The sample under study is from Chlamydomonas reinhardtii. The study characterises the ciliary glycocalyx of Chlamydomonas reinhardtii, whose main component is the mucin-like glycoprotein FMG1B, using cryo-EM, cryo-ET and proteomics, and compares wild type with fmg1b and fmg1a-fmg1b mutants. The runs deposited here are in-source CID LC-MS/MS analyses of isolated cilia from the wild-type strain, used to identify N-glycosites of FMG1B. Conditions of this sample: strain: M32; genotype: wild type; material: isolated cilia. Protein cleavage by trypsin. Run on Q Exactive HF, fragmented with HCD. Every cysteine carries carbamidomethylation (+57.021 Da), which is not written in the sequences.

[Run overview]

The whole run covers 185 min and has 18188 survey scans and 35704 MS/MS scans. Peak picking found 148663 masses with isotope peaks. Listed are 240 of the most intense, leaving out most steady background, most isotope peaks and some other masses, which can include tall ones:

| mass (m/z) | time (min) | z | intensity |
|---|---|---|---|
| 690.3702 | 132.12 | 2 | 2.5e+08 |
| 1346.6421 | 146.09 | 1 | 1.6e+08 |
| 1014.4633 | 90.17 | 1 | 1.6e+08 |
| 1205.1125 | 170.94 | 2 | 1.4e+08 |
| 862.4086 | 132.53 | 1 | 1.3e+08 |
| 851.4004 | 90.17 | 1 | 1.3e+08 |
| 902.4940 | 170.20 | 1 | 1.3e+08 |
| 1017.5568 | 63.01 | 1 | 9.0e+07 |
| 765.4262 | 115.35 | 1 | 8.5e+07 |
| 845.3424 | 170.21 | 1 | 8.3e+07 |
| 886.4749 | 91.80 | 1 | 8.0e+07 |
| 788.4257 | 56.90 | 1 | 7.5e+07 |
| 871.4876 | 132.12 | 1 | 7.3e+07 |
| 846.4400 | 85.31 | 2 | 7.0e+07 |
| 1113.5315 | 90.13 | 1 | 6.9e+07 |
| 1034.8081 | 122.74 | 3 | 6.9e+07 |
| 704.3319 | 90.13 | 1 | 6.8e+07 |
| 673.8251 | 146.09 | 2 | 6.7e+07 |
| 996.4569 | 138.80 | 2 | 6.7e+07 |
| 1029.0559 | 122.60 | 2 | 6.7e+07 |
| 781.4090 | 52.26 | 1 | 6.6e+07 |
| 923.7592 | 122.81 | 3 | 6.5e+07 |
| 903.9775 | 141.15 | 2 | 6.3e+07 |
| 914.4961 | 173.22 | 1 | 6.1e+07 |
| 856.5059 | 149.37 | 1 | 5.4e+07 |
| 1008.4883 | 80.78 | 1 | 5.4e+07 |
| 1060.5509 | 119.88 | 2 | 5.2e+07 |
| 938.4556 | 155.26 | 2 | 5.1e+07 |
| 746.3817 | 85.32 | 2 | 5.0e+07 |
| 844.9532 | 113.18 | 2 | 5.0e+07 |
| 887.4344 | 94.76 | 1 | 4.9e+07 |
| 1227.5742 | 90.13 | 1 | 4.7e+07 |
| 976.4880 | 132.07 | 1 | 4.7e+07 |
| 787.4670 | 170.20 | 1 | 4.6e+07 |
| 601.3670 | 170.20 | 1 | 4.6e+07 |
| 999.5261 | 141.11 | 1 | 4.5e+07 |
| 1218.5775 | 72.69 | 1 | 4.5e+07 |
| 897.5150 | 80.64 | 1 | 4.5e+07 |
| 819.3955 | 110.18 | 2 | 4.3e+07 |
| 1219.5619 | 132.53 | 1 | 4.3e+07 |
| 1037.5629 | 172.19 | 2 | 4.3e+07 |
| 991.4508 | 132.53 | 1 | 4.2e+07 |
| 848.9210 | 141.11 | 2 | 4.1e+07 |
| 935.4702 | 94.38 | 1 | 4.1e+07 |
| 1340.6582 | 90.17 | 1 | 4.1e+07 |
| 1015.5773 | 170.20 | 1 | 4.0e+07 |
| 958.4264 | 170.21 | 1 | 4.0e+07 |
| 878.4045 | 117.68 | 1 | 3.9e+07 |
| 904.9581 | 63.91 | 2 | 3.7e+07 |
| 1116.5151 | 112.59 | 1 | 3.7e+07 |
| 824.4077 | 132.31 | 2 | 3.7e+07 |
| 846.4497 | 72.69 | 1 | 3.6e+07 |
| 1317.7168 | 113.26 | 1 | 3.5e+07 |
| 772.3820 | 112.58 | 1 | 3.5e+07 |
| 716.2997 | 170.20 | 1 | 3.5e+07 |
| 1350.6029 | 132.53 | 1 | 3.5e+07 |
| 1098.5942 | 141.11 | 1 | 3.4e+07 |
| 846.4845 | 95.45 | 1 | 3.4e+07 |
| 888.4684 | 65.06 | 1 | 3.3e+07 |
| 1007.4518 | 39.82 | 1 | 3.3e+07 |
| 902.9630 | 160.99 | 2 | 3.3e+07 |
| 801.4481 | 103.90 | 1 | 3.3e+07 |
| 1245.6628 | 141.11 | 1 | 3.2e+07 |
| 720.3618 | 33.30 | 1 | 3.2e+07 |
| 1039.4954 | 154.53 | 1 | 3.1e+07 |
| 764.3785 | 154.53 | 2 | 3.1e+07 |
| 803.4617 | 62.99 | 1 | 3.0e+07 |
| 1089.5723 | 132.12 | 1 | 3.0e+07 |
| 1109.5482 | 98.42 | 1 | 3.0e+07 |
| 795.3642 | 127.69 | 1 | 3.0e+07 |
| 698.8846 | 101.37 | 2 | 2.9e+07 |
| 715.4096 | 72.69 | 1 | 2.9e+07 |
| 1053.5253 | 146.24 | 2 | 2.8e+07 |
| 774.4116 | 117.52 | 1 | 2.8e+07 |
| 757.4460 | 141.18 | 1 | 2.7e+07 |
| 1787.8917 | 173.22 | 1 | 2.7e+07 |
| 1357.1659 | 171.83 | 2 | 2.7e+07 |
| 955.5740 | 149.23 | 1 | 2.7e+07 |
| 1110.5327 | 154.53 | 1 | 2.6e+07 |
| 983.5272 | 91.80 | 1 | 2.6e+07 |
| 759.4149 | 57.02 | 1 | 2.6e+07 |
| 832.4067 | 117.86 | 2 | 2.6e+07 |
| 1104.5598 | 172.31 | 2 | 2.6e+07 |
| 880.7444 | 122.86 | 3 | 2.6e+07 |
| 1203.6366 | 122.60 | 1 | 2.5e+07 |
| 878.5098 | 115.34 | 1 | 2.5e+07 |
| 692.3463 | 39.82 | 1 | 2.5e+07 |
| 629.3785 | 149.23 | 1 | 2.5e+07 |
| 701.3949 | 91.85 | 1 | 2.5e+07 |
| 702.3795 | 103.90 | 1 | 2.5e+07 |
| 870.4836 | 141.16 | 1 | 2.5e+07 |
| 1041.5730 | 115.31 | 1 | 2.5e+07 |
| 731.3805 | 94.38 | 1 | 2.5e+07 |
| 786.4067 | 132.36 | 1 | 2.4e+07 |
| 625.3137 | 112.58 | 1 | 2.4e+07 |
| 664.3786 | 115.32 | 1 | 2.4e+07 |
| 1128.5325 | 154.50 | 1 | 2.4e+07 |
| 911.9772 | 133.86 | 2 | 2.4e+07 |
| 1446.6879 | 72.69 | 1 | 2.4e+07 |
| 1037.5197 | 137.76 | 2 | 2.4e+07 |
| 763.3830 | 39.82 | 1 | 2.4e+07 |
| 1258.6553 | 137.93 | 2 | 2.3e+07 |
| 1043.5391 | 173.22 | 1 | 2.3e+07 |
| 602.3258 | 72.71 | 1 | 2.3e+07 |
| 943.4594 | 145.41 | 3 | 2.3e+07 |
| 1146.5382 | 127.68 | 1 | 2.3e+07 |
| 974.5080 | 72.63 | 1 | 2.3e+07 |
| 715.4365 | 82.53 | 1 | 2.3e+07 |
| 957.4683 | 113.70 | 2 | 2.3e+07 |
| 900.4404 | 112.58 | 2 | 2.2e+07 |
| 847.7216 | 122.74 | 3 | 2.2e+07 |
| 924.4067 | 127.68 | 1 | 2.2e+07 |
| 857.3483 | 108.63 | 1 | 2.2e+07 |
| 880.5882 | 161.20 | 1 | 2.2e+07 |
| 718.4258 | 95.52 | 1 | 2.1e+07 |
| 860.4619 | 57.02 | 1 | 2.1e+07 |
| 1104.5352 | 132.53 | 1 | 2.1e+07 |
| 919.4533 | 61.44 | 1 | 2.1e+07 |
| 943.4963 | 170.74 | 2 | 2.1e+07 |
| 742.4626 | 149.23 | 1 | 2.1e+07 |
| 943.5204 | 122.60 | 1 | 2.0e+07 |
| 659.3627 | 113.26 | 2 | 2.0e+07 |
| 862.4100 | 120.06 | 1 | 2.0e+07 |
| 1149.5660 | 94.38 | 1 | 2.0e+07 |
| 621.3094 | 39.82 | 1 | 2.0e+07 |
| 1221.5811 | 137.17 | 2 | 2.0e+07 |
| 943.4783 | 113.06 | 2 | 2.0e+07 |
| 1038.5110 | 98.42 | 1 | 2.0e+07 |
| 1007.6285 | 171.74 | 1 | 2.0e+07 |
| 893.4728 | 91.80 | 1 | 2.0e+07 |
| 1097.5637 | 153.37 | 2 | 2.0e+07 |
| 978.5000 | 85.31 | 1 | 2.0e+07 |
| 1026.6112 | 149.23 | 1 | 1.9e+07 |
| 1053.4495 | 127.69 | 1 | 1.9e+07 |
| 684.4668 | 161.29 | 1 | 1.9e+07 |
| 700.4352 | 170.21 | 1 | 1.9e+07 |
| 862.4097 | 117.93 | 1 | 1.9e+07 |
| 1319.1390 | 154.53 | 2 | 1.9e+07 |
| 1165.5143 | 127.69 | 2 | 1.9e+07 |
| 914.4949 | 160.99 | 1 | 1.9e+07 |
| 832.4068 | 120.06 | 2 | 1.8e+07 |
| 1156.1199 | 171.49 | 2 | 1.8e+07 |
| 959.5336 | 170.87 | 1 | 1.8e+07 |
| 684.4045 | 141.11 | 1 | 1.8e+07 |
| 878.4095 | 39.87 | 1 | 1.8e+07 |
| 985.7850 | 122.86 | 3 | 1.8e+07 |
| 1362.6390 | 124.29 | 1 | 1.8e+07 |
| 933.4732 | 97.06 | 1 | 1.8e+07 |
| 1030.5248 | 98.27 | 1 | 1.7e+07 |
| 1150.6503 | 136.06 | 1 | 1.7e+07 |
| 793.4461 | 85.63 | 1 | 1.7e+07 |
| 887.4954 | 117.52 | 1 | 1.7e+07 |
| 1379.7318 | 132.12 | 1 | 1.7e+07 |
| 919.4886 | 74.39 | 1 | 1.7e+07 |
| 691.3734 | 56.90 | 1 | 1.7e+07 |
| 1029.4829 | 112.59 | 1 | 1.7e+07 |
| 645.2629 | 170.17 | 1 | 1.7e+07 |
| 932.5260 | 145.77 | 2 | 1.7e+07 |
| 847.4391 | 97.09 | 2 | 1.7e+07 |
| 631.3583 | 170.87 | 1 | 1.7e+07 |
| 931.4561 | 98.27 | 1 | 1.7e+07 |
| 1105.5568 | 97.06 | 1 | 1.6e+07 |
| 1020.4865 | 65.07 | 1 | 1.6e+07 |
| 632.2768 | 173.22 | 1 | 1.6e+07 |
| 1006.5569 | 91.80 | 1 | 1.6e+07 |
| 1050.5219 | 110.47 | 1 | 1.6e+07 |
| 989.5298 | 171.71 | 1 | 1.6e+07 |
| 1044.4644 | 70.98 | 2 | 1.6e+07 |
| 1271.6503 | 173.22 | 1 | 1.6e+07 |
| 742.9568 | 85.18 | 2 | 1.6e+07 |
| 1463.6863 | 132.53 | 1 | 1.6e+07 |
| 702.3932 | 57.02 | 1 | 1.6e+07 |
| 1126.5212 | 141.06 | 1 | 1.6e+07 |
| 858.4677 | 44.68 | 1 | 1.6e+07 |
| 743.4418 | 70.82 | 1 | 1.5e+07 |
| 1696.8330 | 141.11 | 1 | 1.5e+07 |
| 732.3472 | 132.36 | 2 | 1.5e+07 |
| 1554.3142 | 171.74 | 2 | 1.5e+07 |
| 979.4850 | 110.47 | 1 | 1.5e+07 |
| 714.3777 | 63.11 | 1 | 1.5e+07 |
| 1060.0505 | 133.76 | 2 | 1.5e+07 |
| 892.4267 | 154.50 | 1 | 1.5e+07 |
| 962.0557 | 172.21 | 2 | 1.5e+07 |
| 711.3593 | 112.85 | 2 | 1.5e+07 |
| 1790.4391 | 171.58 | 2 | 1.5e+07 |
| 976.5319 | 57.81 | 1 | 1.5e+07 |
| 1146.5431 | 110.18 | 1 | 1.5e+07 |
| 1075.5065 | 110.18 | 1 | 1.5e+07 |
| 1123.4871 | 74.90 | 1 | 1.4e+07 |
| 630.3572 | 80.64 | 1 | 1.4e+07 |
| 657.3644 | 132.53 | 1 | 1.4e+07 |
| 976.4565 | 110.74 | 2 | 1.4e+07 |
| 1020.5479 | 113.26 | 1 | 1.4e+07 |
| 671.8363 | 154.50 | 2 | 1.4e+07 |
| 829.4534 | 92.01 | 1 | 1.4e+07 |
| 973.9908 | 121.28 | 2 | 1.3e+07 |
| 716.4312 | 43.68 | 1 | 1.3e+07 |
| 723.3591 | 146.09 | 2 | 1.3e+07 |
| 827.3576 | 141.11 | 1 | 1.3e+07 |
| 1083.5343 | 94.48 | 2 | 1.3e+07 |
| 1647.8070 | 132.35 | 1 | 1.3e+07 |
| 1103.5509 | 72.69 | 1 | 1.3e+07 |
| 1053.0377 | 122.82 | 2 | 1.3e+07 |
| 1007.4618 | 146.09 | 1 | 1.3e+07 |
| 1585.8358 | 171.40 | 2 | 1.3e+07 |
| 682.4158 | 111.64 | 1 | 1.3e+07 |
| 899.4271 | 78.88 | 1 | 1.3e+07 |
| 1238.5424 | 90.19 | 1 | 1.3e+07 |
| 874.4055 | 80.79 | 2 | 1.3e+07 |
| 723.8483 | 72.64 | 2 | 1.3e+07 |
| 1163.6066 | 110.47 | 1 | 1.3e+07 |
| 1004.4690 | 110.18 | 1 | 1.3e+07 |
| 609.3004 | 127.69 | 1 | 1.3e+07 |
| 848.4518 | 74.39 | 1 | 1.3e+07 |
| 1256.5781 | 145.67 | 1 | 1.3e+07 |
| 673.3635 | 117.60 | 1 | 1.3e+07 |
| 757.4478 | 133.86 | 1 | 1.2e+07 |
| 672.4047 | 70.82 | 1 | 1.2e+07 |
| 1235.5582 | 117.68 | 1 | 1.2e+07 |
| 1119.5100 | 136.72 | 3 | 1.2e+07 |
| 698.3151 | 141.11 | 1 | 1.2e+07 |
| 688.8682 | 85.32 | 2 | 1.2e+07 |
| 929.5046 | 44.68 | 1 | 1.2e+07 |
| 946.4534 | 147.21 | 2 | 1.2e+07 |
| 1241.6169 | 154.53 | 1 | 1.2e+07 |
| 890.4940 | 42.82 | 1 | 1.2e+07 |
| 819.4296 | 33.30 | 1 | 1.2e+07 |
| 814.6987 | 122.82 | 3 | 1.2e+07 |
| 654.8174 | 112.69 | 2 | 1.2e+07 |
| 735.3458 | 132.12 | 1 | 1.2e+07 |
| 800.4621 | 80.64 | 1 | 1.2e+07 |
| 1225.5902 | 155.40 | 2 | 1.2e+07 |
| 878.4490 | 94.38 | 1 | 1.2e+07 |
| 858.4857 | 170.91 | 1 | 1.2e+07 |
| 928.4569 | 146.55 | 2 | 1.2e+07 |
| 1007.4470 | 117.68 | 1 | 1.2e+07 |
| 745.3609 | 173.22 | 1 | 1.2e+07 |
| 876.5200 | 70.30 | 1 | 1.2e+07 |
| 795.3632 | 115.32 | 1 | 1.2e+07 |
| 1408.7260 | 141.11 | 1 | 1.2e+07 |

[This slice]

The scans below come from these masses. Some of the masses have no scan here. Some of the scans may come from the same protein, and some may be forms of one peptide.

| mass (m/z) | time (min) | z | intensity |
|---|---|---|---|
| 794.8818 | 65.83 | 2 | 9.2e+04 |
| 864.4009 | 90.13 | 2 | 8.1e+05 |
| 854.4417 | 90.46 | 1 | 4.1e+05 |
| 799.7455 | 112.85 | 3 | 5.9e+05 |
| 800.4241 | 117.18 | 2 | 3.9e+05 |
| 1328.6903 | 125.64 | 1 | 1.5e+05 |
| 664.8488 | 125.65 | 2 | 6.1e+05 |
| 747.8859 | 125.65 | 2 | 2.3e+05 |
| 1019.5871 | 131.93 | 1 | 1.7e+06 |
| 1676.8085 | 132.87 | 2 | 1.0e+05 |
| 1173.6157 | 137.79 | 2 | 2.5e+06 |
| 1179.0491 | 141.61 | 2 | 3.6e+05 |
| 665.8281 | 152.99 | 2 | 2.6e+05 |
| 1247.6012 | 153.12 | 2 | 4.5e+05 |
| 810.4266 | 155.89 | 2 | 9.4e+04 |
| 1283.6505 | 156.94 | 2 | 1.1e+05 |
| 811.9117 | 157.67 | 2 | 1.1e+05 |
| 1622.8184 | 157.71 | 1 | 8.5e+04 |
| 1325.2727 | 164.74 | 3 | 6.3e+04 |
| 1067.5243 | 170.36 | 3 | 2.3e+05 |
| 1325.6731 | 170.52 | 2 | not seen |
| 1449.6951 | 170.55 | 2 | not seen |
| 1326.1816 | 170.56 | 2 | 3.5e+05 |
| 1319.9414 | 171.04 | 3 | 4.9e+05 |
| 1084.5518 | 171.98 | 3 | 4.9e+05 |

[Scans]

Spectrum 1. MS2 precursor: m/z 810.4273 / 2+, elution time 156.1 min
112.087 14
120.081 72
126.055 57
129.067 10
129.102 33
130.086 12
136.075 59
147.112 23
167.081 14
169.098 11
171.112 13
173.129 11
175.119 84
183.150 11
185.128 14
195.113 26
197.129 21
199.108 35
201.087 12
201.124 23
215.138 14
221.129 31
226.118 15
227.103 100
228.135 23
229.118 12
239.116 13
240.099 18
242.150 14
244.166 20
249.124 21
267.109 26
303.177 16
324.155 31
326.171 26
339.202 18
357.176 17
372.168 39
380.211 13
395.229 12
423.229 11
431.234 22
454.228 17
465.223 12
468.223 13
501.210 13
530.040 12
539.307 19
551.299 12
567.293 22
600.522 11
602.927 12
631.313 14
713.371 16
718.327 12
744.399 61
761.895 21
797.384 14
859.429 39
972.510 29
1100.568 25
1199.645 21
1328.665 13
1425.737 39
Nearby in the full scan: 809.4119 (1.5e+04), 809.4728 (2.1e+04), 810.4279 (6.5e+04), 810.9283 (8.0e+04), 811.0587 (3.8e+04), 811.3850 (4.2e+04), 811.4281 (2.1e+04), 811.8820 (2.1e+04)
Peak annotations:
175.12 → y1
303.18 → y2
431.23 → y3
631.31 → y5
744.40 → y6
859.43 → y7
972.51 → y8
1100.57 → y9
1199.65 → y10
1328.67 → y11
1425.74 → y12
713.37 → y12++
761.90 → y13++
195.11 → b2
324.16 → internal-PPE
326.17 → internal-PEV
357.18 → internal-EVQ
454.23 → internal-PEVQ
112.09 → immonium R-NH3
Proposed peptide: PPPEVQIDLAEQQR
Est. probability: 99%

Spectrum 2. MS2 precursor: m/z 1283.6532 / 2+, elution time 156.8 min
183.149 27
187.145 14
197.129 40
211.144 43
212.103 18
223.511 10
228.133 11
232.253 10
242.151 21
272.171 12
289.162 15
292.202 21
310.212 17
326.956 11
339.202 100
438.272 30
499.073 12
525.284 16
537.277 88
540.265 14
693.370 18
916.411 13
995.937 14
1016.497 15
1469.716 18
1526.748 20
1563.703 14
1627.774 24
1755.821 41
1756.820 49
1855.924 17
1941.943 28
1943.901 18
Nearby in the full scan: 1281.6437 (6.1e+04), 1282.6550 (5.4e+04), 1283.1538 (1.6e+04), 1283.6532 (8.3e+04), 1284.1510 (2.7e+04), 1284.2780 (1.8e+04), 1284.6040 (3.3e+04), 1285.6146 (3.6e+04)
Peak annotations:
289.16 → y3
537.28 → y5
916.41 → y8
1469.72 → y14
1627.77 → y16
1755.82 → y18
1941.94 → y20
197.13 → b2
310.21 → b3
438.27 → b4
292.20 → b3-H2O
693.37 → b6-H2O
183.15 → internal-PL-CO
211.14 → internal-PL
212.10 → internal-GGP
228.13 → internal-VGA
242.15 → internal-LQ
339.20 → internal-PLQ
525.28 → internal-PLQW
1756.82 → y18 isotope
Proposed peptide: VPLQWSVGATGGPLQSAYTDTFGGR selected as M+1
Est. probability: 90%

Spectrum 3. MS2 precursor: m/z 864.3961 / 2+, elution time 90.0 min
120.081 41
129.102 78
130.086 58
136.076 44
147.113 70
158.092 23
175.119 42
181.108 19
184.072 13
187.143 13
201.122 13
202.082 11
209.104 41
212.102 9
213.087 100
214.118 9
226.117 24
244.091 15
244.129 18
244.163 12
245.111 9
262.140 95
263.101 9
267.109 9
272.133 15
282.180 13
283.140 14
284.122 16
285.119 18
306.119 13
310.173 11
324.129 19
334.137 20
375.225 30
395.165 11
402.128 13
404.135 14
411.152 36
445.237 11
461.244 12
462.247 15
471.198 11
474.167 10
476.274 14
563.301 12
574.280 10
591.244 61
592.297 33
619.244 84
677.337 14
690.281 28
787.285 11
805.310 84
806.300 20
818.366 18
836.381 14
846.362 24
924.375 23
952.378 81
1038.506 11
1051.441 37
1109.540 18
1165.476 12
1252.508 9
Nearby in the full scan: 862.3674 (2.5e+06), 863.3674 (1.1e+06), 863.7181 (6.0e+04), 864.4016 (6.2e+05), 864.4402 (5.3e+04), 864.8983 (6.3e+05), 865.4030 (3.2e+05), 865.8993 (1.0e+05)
Peak annotations:
147.11 → y1
262.14 → y2
375.23 → y3
476.27 → y4
563.30 → y5
677.34 → y6
462.25 → y8++
1038.51 → y9
1109.54 → y10
411.15 → b4
619.24 → b6
690.28 → b7
805.31 → b8
952.38 → b9
1051.44 → b10
1165.48 → b11
1252.51 → b12
129.10 → y1-H2O
130.09 → y1-NH3
244.13 → y2-H2O
245.11 → y2-NH3
787.29 → b8-H2O
924.38 → a9
181.11 → internal-AH-CO
184.07 → internal-NS-H2O
202.08 → internal-NS
209.10 → internal-AH
213.09 → internal-PD
214.12 → internal-VN
263.10 → internal-DF
284.12 → internal-PDA
324.13 → internal-DAH
334.14 → internal-ADF
395.17 → internal-DAHA
471.20 → internal-HADF
120.08 → immonium F
Proposed peptide: (pyro)-QSPDAHADFVNSTLDK
Est. probability: 99%

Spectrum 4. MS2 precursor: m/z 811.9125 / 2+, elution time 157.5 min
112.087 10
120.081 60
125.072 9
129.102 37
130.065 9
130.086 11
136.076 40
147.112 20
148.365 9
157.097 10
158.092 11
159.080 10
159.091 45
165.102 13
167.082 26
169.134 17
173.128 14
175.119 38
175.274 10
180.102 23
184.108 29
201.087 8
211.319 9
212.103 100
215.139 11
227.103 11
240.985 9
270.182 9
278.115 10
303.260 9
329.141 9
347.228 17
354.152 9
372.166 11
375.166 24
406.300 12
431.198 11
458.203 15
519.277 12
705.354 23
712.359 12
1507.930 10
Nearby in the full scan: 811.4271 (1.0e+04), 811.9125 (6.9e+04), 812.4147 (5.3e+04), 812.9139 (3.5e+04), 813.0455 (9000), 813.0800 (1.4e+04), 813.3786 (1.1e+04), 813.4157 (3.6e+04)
Peak annotations:
147.11 → y1
347.23 → y3
519.28 → y5
705.35 → y6
212.10 → b2
375.17 → b3
129.10 → y1-H2O
130.09 → y1-NH3
458.20 → b4-H2O
184.11 → a2
215.14 → internal-TL
278.12 → internal-NY
136.08 → immonium Y
159.09 → immonium W
Proposed peptide: PNYTLISEWGDSLK
Est. probability: 90%

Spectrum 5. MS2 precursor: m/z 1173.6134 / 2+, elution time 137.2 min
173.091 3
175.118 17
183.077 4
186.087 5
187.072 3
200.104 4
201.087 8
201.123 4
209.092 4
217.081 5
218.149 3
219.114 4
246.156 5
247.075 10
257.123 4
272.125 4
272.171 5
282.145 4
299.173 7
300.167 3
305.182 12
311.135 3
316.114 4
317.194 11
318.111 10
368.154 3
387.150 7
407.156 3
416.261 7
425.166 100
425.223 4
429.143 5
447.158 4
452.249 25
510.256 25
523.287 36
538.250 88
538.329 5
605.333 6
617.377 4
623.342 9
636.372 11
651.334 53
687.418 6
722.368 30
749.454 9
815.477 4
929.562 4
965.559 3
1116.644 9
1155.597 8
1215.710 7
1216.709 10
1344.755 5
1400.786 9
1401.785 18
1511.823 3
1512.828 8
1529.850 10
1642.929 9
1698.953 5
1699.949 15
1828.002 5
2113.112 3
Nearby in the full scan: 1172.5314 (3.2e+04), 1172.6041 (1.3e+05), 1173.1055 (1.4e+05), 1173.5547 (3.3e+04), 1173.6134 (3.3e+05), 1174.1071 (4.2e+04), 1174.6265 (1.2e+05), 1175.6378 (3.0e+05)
Peak annotations:
175.12 → y1
246.16 → y2
317.19 → y3
416.26 → y4
687.42 → y7
815.48 → y8
1116.64 → y11
1215.71 → y12
1344.76 → y13
1401.79 → y14
1529.85 → y15
1642.93 → y16
1699.95 → y17
1828.00 → y18
247.08 → b2
318.11 → b3
447.16 → b4
300.17 → y3-NH3
1511.82 → y15-H2O
1512.83 → y15-NH3
429.14 → b4-H2O
257.12 → internal-AQG
272.13 → internal-AEA
299.17 → internal-QGL
316.11 → internal-DAE
1216.71 → y12 isotope
Proposed peptide: MDAEAQGLQGQ(deam)VSTLQASIVAAR selected as M+1
Est. probability: 90%

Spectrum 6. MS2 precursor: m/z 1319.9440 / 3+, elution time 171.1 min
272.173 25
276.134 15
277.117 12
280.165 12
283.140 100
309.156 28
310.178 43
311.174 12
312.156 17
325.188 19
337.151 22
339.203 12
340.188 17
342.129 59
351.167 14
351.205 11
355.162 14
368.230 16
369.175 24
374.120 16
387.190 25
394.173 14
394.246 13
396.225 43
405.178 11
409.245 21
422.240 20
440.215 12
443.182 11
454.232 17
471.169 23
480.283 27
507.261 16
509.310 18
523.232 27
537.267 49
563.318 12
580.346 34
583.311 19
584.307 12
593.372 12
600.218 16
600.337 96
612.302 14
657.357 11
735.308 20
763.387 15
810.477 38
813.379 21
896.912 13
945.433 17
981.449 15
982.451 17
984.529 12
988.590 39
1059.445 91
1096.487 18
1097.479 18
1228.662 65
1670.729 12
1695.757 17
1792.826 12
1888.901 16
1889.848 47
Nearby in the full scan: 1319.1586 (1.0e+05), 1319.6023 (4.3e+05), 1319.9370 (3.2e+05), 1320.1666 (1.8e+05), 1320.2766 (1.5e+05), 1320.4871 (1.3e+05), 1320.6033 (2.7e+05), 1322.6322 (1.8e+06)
Peak annotations:
310.18 → y2
409.25 → y3
480.28 → y4
593.37 → y5
988.59 → y9
387.19 → b3
612.30 → b5
1670.73 → b14
1228.66 → y11-NH3
369.18 → b3-H2O
584.31 → a5
Proposed peptide: EKEPQPPNLDFEMDPEDEEMYFQEPGQLLAVYK selected as M+2
Est. probability: 85%

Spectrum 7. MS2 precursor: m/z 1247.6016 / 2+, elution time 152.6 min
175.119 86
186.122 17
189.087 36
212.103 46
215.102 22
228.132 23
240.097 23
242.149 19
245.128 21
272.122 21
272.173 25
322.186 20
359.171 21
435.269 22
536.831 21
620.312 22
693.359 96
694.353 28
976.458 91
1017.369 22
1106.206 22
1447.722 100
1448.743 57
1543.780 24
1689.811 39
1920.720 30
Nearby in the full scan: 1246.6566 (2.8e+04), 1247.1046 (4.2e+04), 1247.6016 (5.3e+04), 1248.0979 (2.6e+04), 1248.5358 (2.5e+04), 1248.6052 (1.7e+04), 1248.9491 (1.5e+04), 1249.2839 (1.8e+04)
Peak annotations:
175.12 → y1
322.19 → y2
435.27 → y3
693.36 → y5
976.46 → y8
1447.72 → y12
1689.81 → y15
189.09 → b2
1543.78 → y13-H2O
272.12 → b3-H2O
212.10 → internal-NP
215.10 → internal-DV
228.13 → internal-NI
245.13 → internal-PF
359.17 → internal-NPF
Proposed peptide: STTDVGATAGANPFNIPADEEIFR selected as M+1
Est. probability: 90%

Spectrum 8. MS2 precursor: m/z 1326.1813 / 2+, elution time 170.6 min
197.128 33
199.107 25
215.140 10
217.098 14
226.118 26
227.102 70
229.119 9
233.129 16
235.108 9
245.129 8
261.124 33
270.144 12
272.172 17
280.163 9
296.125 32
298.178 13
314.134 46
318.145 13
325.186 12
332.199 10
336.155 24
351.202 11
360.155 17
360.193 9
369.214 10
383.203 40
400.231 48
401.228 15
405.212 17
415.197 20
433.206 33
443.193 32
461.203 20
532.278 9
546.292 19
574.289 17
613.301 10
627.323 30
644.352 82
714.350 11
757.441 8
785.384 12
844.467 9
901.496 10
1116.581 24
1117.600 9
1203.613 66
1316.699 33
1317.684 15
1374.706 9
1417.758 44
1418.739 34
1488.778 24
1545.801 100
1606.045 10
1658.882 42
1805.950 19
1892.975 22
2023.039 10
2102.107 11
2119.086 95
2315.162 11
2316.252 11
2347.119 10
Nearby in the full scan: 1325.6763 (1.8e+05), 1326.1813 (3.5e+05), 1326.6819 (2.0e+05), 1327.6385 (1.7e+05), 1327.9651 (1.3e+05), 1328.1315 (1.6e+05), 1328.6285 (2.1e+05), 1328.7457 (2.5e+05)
Peak annotations:
400.23 → y3
644.35 → y5
757.44 → y6
844.47 → y7
901.50 → y8
1116.58 → y11
1203.61 → y12
1316.70 → y13
1417.76 → y14
1488.78 → y15
1545.80 → y16
1658.88 → y17
1805.95 → y18
1892.98 → y19
2119.09 → y21
336.16 → b3
433.21 → b4
532.28 → b5
383.20 → y3-NH3
627.32 → y5-NH3
318.15 → b3-H2O
415.20 → b4-H2O
405.21 → a4
197.13 → internal-PV
199.11 → internal-PE-CO
215.14 → internal-TI
226.12 → internal-PQ
227.10 → internal-PE
233.13 → internal-YP-CO
235.11 → internal-AY
245.13 → internal-PF
261.12 → internal-YP
280.16 → internal-SIP-H2O
296.13 → internal-PES-H2O
298.18 → internal-SIP
314.13 → internal-PES
360.19 → internal-YPV
461.20 → internal-PESF
574.29 → internal-PESFL
Proposed peptide: TAYPVPESFLGATISGGTGSIPFPQR selected as M+1
Est. probability: 99%

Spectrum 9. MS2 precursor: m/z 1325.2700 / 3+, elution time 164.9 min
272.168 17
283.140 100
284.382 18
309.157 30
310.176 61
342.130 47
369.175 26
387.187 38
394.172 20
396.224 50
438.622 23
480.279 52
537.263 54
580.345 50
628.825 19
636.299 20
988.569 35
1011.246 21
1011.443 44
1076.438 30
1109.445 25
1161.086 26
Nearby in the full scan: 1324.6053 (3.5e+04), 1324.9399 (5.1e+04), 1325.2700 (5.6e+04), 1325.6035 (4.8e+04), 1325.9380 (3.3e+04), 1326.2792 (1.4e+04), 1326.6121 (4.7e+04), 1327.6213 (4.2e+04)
Peak annotations:
310.18 → y2
480.28 → y4
988.57 → y9
387.19 → b3
369.18 → b3-H2O
283.14 → internal-PGQ
309.16 → internal-PPN
342.13 → internal-DPE
396.22 → internal-PGQL
537.26 → internal-PPNLD
580.35 → internal-PGQLLA
Proposed peptide: EKEPQPPNLDFEMDPEDEEM(ox)YFQEPGQLLAVYK selected as M+2
Est. probability: 25%
Runners-up: EKEPQPPNLDFEM(ox)DPEDEEMYFQEPGQLLAVYK selected as M+2, probability 20%; EKEPQPPN(deam)LDFEM(ox)DPEDEEMYFQEPGQLLAVYK selected as M+1, probability 10%

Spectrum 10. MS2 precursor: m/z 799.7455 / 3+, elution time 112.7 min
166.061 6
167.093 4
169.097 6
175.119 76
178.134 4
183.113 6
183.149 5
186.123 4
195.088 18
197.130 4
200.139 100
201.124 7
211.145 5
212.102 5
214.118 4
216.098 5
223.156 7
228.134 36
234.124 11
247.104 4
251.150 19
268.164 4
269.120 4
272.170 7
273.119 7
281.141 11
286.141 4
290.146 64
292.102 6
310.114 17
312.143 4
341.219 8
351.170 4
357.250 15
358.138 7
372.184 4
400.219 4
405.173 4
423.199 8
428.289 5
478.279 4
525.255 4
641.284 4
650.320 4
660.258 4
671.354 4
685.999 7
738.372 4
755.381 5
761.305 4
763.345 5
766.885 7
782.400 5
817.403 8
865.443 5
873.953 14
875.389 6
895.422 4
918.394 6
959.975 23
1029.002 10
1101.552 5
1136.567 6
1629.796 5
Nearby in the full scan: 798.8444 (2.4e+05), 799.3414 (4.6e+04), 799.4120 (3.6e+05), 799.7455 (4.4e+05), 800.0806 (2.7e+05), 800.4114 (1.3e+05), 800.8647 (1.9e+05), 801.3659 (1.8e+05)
Peak annotations:
175.12 → y1
290.15 → y2
405.17 → y3
281.14 → y4++
738.37 → y13++
766.89 → y14++
817.40 → y15++
873.95 → y16++
959.98 → y18++
228.13 → b2
341.22 → b3
478.28 → b4
650.32 → b6
1136.57 → b11
273.12 → y2-NH3
918.39 → y8-NH3
865.44 → y16-NH3++
200.14 → a2
167.09 → internal-HG-CO
186.12 → internal-NV-CO
195.09 → internal-HG
214.12 → internal-NV
216.10 → internal-TN
223.16 → internal-LH-CO
251.15 → internal-LH
286.14 → internal-GDL
310.11 → internal-HGD
423.20 → internal-LHGD
Proposed peptide: NILHGDLTGTNVLLTASDRDDR selected as M+1
Est. probability: 99%

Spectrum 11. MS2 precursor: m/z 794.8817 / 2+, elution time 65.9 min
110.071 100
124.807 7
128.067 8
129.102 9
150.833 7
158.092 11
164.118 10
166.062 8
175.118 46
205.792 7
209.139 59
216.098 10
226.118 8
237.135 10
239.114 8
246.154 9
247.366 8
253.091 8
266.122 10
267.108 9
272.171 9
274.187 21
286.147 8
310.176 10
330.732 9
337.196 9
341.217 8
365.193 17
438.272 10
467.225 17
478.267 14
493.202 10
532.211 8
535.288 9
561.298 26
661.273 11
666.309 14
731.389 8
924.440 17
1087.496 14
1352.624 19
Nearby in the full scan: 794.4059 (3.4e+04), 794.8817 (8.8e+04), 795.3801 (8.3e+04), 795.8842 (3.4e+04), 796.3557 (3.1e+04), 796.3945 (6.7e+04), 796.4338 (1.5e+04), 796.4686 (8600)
Peak annotations:
175.12 → y1
274.19 → y2
561.30 → y5
924.44 → y8
1087.50 → y9
1352.62 → y12
237.14 → b2
365.19 → b4
158.09 → y1-NH3
209.14 → a2
337.20 → a4
266.12 → internal-GAH
110.07 → immonium H
Proposed peptide: HVGAHYFTDSAEVR
Est. probability: 99%

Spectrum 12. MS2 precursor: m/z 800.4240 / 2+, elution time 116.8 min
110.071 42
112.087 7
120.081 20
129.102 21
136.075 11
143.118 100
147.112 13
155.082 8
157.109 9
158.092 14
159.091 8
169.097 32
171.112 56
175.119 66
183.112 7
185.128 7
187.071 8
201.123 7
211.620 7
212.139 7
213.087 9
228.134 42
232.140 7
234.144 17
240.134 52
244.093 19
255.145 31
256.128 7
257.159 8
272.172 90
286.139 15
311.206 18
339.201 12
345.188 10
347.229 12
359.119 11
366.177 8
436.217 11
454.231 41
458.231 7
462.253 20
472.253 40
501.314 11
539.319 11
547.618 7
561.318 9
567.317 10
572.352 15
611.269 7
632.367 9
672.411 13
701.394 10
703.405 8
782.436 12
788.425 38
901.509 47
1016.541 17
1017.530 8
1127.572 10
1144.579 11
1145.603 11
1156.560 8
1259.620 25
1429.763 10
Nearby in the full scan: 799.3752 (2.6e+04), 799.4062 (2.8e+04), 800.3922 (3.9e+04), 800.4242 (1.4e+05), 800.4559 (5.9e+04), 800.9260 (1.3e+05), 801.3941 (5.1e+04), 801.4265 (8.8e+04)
Peak annotations:
175.12 → y1
501.31 → y5
572.35 → y6
701.39 → y7
788.43 → y8
901.51 → y9
1016.54 → y10
1259.62 → y12
171.11 → b2
228.13 → b3
157.11 → y1-H2O
158.09 → y1-NH3
257.16 → y2-NH3
1127.57 → y11-NH3
143.12 → a2
286.14 → internal-GLD
359.12 → internal-DQD
112.09 → immonium R-NH3
Proposed peptide: AVGLDQDLSEAGLGVR
Est. probability: 99%

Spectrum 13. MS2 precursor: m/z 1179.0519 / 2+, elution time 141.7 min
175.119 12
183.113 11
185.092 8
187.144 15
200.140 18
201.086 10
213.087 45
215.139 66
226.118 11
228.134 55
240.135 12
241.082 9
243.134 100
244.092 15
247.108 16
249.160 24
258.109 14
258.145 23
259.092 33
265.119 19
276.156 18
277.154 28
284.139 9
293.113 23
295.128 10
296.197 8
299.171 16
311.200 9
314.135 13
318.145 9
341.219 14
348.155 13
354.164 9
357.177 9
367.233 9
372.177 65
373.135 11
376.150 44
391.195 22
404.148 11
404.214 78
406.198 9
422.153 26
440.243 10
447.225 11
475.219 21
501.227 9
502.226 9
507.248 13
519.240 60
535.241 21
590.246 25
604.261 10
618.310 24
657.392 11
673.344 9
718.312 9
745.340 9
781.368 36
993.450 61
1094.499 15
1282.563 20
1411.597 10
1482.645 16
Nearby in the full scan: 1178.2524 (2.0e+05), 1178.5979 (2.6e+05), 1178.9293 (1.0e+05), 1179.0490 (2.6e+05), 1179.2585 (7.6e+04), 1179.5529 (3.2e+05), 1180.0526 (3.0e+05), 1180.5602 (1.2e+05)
Peak annotations:
276.16 → y2
404.21 → y4
519.24 → y5
618.31 → y6
781.37 → y7
993.45 → y9
1094.50 → y10
1282.56 → y12
1411.60 → y13
1482.65 → y14
243.13 → b2
372.18 → b3
535.24 → b4
258.15 → y2-H2O
501.23 → y5-H2O
354.16 → b3-H2O
745.34 → b6-NH3
215.14 → a2
507.25 → a4
185.09 → internal-PD-CO
200.14 → internal-LN-CO
201.09 → internal-AE
213.09 → internal-PD
228.13 → internal-LN
241.08 → internal-EE-H2O
244.09 → internal-DGA
249.16 → internal-YL-CO
258.11 → internal-AEG
259.09 → internal-EE
265.12 → internal-EY-CO
277.15 → internal-YL
293.11 → internal-EY
299.17 → internal-NLA
314.14 → internal-TPD
341.22 → internal-LNL
373.14 → internal-DGAE
376.15 → internal-PDY
391.20 → internal-YLN
404.15 → internal-EEY-H2O
406.20 → internal-EYL
422.15 → internal-EEY
475.22 → internal-PDYV
590.25 → internal-PDYVD
Proposed peptide: LEEYLNLAEGMTPDYVDGAEK
Est. probability: 99%

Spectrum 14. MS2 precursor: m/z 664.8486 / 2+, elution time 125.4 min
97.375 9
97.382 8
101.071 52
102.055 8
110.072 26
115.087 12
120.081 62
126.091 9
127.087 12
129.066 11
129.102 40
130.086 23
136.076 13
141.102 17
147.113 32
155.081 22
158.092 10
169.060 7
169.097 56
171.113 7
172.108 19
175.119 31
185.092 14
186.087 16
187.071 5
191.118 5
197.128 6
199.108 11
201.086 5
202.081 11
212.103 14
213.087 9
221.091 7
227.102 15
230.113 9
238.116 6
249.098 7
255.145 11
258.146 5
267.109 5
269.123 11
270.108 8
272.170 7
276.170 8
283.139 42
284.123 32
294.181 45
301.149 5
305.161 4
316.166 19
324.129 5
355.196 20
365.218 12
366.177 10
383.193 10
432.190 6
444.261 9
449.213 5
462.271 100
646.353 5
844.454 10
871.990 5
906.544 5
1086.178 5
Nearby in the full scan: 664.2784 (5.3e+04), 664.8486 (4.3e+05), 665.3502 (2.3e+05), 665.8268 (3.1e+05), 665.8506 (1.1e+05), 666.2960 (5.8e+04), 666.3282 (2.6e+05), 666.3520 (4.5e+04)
Peak annotations:
147.11 → y1
294.18 → y2
365.22 → y3
462.27 → y4
844.45 → y8
155.08 → b2
283.14 → b3
129.10 → y1-H2O
130.09 → y1-NH3
276.17 → y2-H2O
444.26 → y4-H2O
366.18 → b4-H2O
127.09 → a2
255.15 → a3
284.12 → internal-PEG
316.17 → internal-PAF
383.19 → internal-PEGV
101.07 → immonium Q
102.06 → immonium E
120.08 → immonium F
Proposed peptide: PGQTTPEGVPAFK
Est. probability: 99%

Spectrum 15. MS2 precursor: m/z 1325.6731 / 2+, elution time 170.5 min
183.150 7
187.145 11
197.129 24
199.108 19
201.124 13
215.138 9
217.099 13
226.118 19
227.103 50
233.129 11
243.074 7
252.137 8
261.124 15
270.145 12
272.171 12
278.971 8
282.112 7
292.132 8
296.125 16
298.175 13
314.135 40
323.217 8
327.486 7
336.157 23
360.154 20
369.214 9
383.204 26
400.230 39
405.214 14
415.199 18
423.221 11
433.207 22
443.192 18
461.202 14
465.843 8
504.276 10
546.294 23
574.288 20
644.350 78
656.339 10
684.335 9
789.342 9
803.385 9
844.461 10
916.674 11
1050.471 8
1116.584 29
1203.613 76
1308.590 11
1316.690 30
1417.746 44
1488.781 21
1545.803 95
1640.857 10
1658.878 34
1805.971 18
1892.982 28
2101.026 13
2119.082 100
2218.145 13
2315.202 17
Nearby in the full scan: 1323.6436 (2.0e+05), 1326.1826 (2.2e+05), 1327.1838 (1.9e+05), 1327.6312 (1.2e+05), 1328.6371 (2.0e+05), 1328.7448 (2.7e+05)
Peak annotations:
400.23 → y3
644.35 → y5
844.46 → y7
1116.58 → y11
1203.61 → y12
1316.69 → y13
1417.75 → y14
1488.78 → y15
1545.80 → y16
1658.88 → y17
1805.97 → y18
1892.98 → y19
2119.08 → y21
2218.15 → y22
2315.20 → y23
336.16 → b3
433.21 → b4
383.20 → y3-NH3
1640.86 → y17-H2O
415.20 → b4-H2O
405.21 → a4
187.15 → internal-TI-CO
197.13 → internal-PV
199.11 → internal-PE-CO
201.12 → internal-IS
215.14 → internal-TI
226.12 → internal-PQ
227.10 → internal-PE
233.13 → internal-YP-CO
261.12 → internal-YP
296.13 → internal-PES-H2O
298.18 → internal-SIP
314.14 → internal-PES
423.22 → internal-PVPE
461.20 → internal-PESF
574.29 → internal-PESFL
Proposed peptide: TAYPVPESFLGATISGGTGSIPFPQR
Est. probability: 99%

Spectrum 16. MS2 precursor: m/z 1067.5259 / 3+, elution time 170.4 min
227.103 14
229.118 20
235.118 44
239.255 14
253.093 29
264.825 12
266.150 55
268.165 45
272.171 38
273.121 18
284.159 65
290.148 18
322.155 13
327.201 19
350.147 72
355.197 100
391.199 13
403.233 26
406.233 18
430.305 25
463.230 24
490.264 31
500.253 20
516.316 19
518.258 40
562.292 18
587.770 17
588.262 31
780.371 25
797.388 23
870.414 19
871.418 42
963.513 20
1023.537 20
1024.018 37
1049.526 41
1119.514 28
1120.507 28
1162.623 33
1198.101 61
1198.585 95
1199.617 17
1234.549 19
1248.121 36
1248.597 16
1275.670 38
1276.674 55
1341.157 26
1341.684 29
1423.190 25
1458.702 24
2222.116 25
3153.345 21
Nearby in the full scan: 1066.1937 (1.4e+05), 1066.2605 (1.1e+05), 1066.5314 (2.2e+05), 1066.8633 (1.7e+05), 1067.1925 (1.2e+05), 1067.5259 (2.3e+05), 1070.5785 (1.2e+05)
Peak annotations:
403.23 → y3
500.25 → b5
871.42 → b10
1341.68 → b16
1341.16 → y28-H2O++
Proposed peptide: AQQTATAAGAAGATGIVGVSPDVTTYGESYN(deam)LR selected as M+2
Est. probability: 40%

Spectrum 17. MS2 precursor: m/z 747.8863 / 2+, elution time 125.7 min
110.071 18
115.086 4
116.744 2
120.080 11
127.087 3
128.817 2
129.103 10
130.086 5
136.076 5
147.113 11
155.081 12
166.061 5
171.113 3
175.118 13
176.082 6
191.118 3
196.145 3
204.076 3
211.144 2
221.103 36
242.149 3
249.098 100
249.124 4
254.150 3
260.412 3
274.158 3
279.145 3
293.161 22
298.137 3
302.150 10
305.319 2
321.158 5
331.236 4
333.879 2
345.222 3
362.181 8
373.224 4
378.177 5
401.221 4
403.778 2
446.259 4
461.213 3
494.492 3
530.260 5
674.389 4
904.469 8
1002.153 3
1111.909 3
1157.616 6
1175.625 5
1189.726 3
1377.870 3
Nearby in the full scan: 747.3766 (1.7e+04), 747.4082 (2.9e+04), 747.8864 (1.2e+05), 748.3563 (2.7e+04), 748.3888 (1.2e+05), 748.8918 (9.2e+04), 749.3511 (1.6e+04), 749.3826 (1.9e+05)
Peak annotations:
147.11 → y1
331.24 → y3
446.26 → y4
249.10 → b2
362.18 → b3
129.10 → y1-H2O
130.09 → y1-NH3
221.10 → a2
127.09 → internal-PG-CO
155.08 → internal-PG
211.14 → internal-LP
302.15 → internal-PGF
401.22 → internal-PGFV
530.26 → internal-PGFVE
110.07 → immonium H
120.08 → immonium F
Proposed peptide: (pyro)-QHLPGFVESADALK
Est. probability: 90%

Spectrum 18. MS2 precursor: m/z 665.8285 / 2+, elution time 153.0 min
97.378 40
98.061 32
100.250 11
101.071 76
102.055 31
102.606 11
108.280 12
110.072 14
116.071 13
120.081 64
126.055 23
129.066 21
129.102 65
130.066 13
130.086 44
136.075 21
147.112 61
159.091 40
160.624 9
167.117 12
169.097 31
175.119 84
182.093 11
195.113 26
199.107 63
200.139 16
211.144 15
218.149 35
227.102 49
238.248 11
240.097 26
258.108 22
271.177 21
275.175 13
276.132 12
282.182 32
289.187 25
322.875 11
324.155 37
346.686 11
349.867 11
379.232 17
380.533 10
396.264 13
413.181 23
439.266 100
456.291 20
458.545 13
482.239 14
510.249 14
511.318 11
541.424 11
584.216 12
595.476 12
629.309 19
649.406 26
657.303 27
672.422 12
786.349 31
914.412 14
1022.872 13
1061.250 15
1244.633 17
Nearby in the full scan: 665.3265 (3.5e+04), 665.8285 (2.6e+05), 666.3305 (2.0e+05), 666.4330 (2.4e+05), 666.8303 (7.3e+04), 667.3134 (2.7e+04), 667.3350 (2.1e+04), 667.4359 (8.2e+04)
Peak annotations:
147.11 → y1
218.15 → y2
289.19 → y3
195.11 → b2
324.16 → b3
657.30 → b5
786.35 → b6
914.41 → b7
129.10 → y1-H2O
130.09 → y1-NH3
200.14 → y2-H2O
271.18 → y3-H2O
167.12 → a2
629.31 → a5
413.18 → internal-PEW
101.07 → immonium Q
102.06 → immonium E
120.08 → immonium F
159.09 → immonium W
Proposed peptide: PPEWFEQQAAK
Est. probability: 99%

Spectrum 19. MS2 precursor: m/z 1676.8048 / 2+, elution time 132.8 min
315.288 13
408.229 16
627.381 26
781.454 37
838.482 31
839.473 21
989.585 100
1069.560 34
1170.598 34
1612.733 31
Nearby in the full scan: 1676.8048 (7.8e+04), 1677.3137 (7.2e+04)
Peak annotations:
627.38 → y6
781.45 → y8
838.48 → y9
1069.56 → y12
1170.60 → y13
Proposed peptide: TLENEGAFTLSMGSSNAPTSSVTGSSGPGGPVNLK selected as M+1
Est. probability: 25%
Runners-up: TLENEGAFTLSMGSSN(deam)APTSSVTGSSGPGGPVNLK, probability 20%; TLEN(deam)EGAFTLSMGSSNAPTSSVTGSSGPGGPVNLK, probability 15%
Deamidation and a 13C precursor both add about 1 Da.

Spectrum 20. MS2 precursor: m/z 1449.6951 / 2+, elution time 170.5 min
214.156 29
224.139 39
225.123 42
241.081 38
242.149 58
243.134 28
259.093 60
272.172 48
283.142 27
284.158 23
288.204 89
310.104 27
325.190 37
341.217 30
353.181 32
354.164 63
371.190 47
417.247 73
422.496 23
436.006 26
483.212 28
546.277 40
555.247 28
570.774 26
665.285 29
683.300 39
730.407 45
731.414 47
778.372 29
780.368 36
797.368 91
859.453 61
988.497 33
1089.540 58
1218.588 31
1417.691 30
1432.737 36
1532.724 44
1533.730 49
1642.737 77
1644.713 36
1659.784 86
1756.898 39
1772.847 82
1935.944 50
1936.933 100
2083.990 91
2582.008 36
Peak annotations:
288.20 → y2
417.25 → y3
546.28 → y4
730.41 → y6
859.45 → y7
988.50 → y8
1089.54 → y9
1218.59 → y10
1417.69 → y12
1659.78 → y14
1772.85 → y15
1935.94 → y16
242.15 → b2
371.19 → b3
1642.74 → y14-NH3
224.14 → b2-H2O
225.12 → b2-NH3
353.18 → b3-H2O
354.16 → b3-NH3
483.21 → b4-NH3
683.30 → b6-H2O
797.37 → b7-NH3
1532.72 → b13-H2O
1533.73 → b13-NH3
214.16 → a2
241.08 → internal-EE-H2O
243.13 → internal-LE
259.09 → internal-EE
731.41 → y6 isotope
1936.93 → y16 isotope
Proposed peptide: QLEESNLFYIQNAQETEEALEELR selected as M+2
Est. probability: 50%
Runners-up: QLEESNLFYIQN(deam)AQETEEALEELR selected as M+1, probability 35%; QLEESN(deam)LFYIQNAQETEEALEELR selected as M+1, probability 10%
Deamidation and a 13C precursor both add about 1 Da.

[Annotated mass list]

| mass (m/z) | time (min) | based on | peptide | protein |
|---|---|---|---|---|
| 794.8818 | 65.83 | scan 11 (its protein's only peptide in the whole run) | HVGAHYFTDSAEVR | Uncharacterized protein (A8JEB9) (rests on one peptide) |
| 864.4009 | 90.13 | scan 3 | (pyro)-QSPDAHADFVNSTLDK | Flagellar associated protein (A0A2K3CT22) |
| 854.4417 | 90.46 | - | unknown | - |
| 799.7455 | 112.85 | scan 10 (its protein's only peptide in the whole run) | NILHGDLTGTNVLLTASDRDDR selected as M+1 | Protein kinase domain-containing protein (A0A2K3CRL8) (rests on one peptide) |
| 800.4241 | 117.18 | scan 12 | AVGLDQDLSEAGLGVR | Glutaredoxin-dependent peroxiredoxin (A8HZQ4) |
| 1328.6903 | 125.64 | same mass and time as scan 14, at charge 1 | PGQTTPEGVPAFK | GTP-binding nuclear protein (A8IRX5) |
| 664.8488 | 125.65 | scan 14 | PGQTTPEGVPAFK | GTP-binding nuclear protein (A8IRX5) |
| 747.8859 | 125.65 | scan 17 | (pyro)-QHLPGFVESADALK | Glutaredoxin-dependent peroxiredoxin (A8HZQ4) |
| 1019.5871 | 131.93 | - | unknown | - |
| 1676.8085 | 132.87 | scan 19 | TLENEGAFTLSMGSSNAPTSSVTGSSGPGGPVNLK selected as M+1 (only a guess) | FAP100, if the peptide is right |
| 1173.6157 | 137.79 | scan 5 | MDAEAQGLQGQ(deam)VSTLQASIVAAR selected as M+1 | FAP100 |
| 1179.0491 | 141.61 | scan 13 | LEEYLNLAEGMTPDYVDGAEK | FAP100 |
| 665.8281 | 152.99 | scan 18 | PPEWFEQQAAK | FAP100 |
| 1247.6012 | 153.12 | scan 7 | STTDVGATAGANPFNIPADEEIFR selected as M+1 | FAP100 |
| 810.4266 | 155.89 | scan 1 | PPPEVQIDLAEQQR | GTP-binding nuclear protein (A8IRX5) |
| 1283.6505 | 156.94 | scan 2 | VPLQWSVGATGGPLQSAYTDTFGGR selected as M+1 | Flagellar associated protein (A0A2K3CT22) |
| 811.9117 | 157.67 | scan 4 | PNYTLISEWGDSLK | Flagellar associated protein (A0A2K3CT22) |
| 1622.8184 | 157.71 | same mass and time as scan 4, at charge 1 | PNYTLISEWGDSLK | Flagellar associated protein (A0A2K3CT22) |
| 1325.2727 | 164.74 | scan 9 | EKEPQPPNLDFEMDPEDEEM(ox)YFQEPGQLLAVYK selected as M+2 (only a guess) | FAP100, if the peptide is right |
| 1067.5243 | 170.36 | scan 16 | AQQTATAAGAAGATGIVGVSPDVTTYGESYN(deam)LR selected as M+2 (only a guess) | Flagellar associated protein (A0A2K3CT22), if the peptide is right |
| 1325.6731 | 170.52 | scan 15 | TAYPVPESFLGATISGGTGSIPFPQR | Flagellar associated protein (A0A2K3CT22) |
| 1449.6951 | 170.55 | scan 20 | QLEESNLFYIQNAQETEEALEELR selected as M+2 (uncertain) | FAP100 |
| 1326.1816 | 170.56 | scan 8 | TAYPVPESFLGATISGGTGSIPFPQR selected as M+1 | Flagellar associated protein (A0A2K3CT22) |
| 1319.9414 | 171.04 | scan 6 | EKEPQPPNLDFEMDPEDEEMYFQEPGQLLAVYK selected as M+2 | FAP100 |
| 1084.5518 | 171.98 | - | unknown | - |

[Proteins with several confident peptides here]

- Scans 1 and 14: 2 peptides of GTP-binding nuclear protein (CHLRE_03g191050v5, A8IRX5). These scans cover residues 4-16 and 187-200 of its 223 residues.
- Scans 2, 3, 4, 8 and 15: 4 peptides of Flagellar associated protein (CHLRE_16g654150v5, A0A2K3CT22). These scans cover residues 48-63, 269-282, 500-524 and 564-589 of its 699 residues. Scan 16 may belong here too.
- Scans 5, 6, 7, 13, 18 and 20: 6 peptides of Cilia- and flagella-associated protein 100 (FAP100, A8I4E9). These scans cover residues 17-40, 235-245, 311-367, 377-399 and 477-497 of its 576 residues. Scans 9 and 19 may belong here too.
- Scans 12 and 17: 2 peptides of Glutaredoxin-dependent peroxiredoxin (CHLRE_10g449550v5, A8HZQ4). These scans cover residues 53-66 and 110-125 of its 161 residues.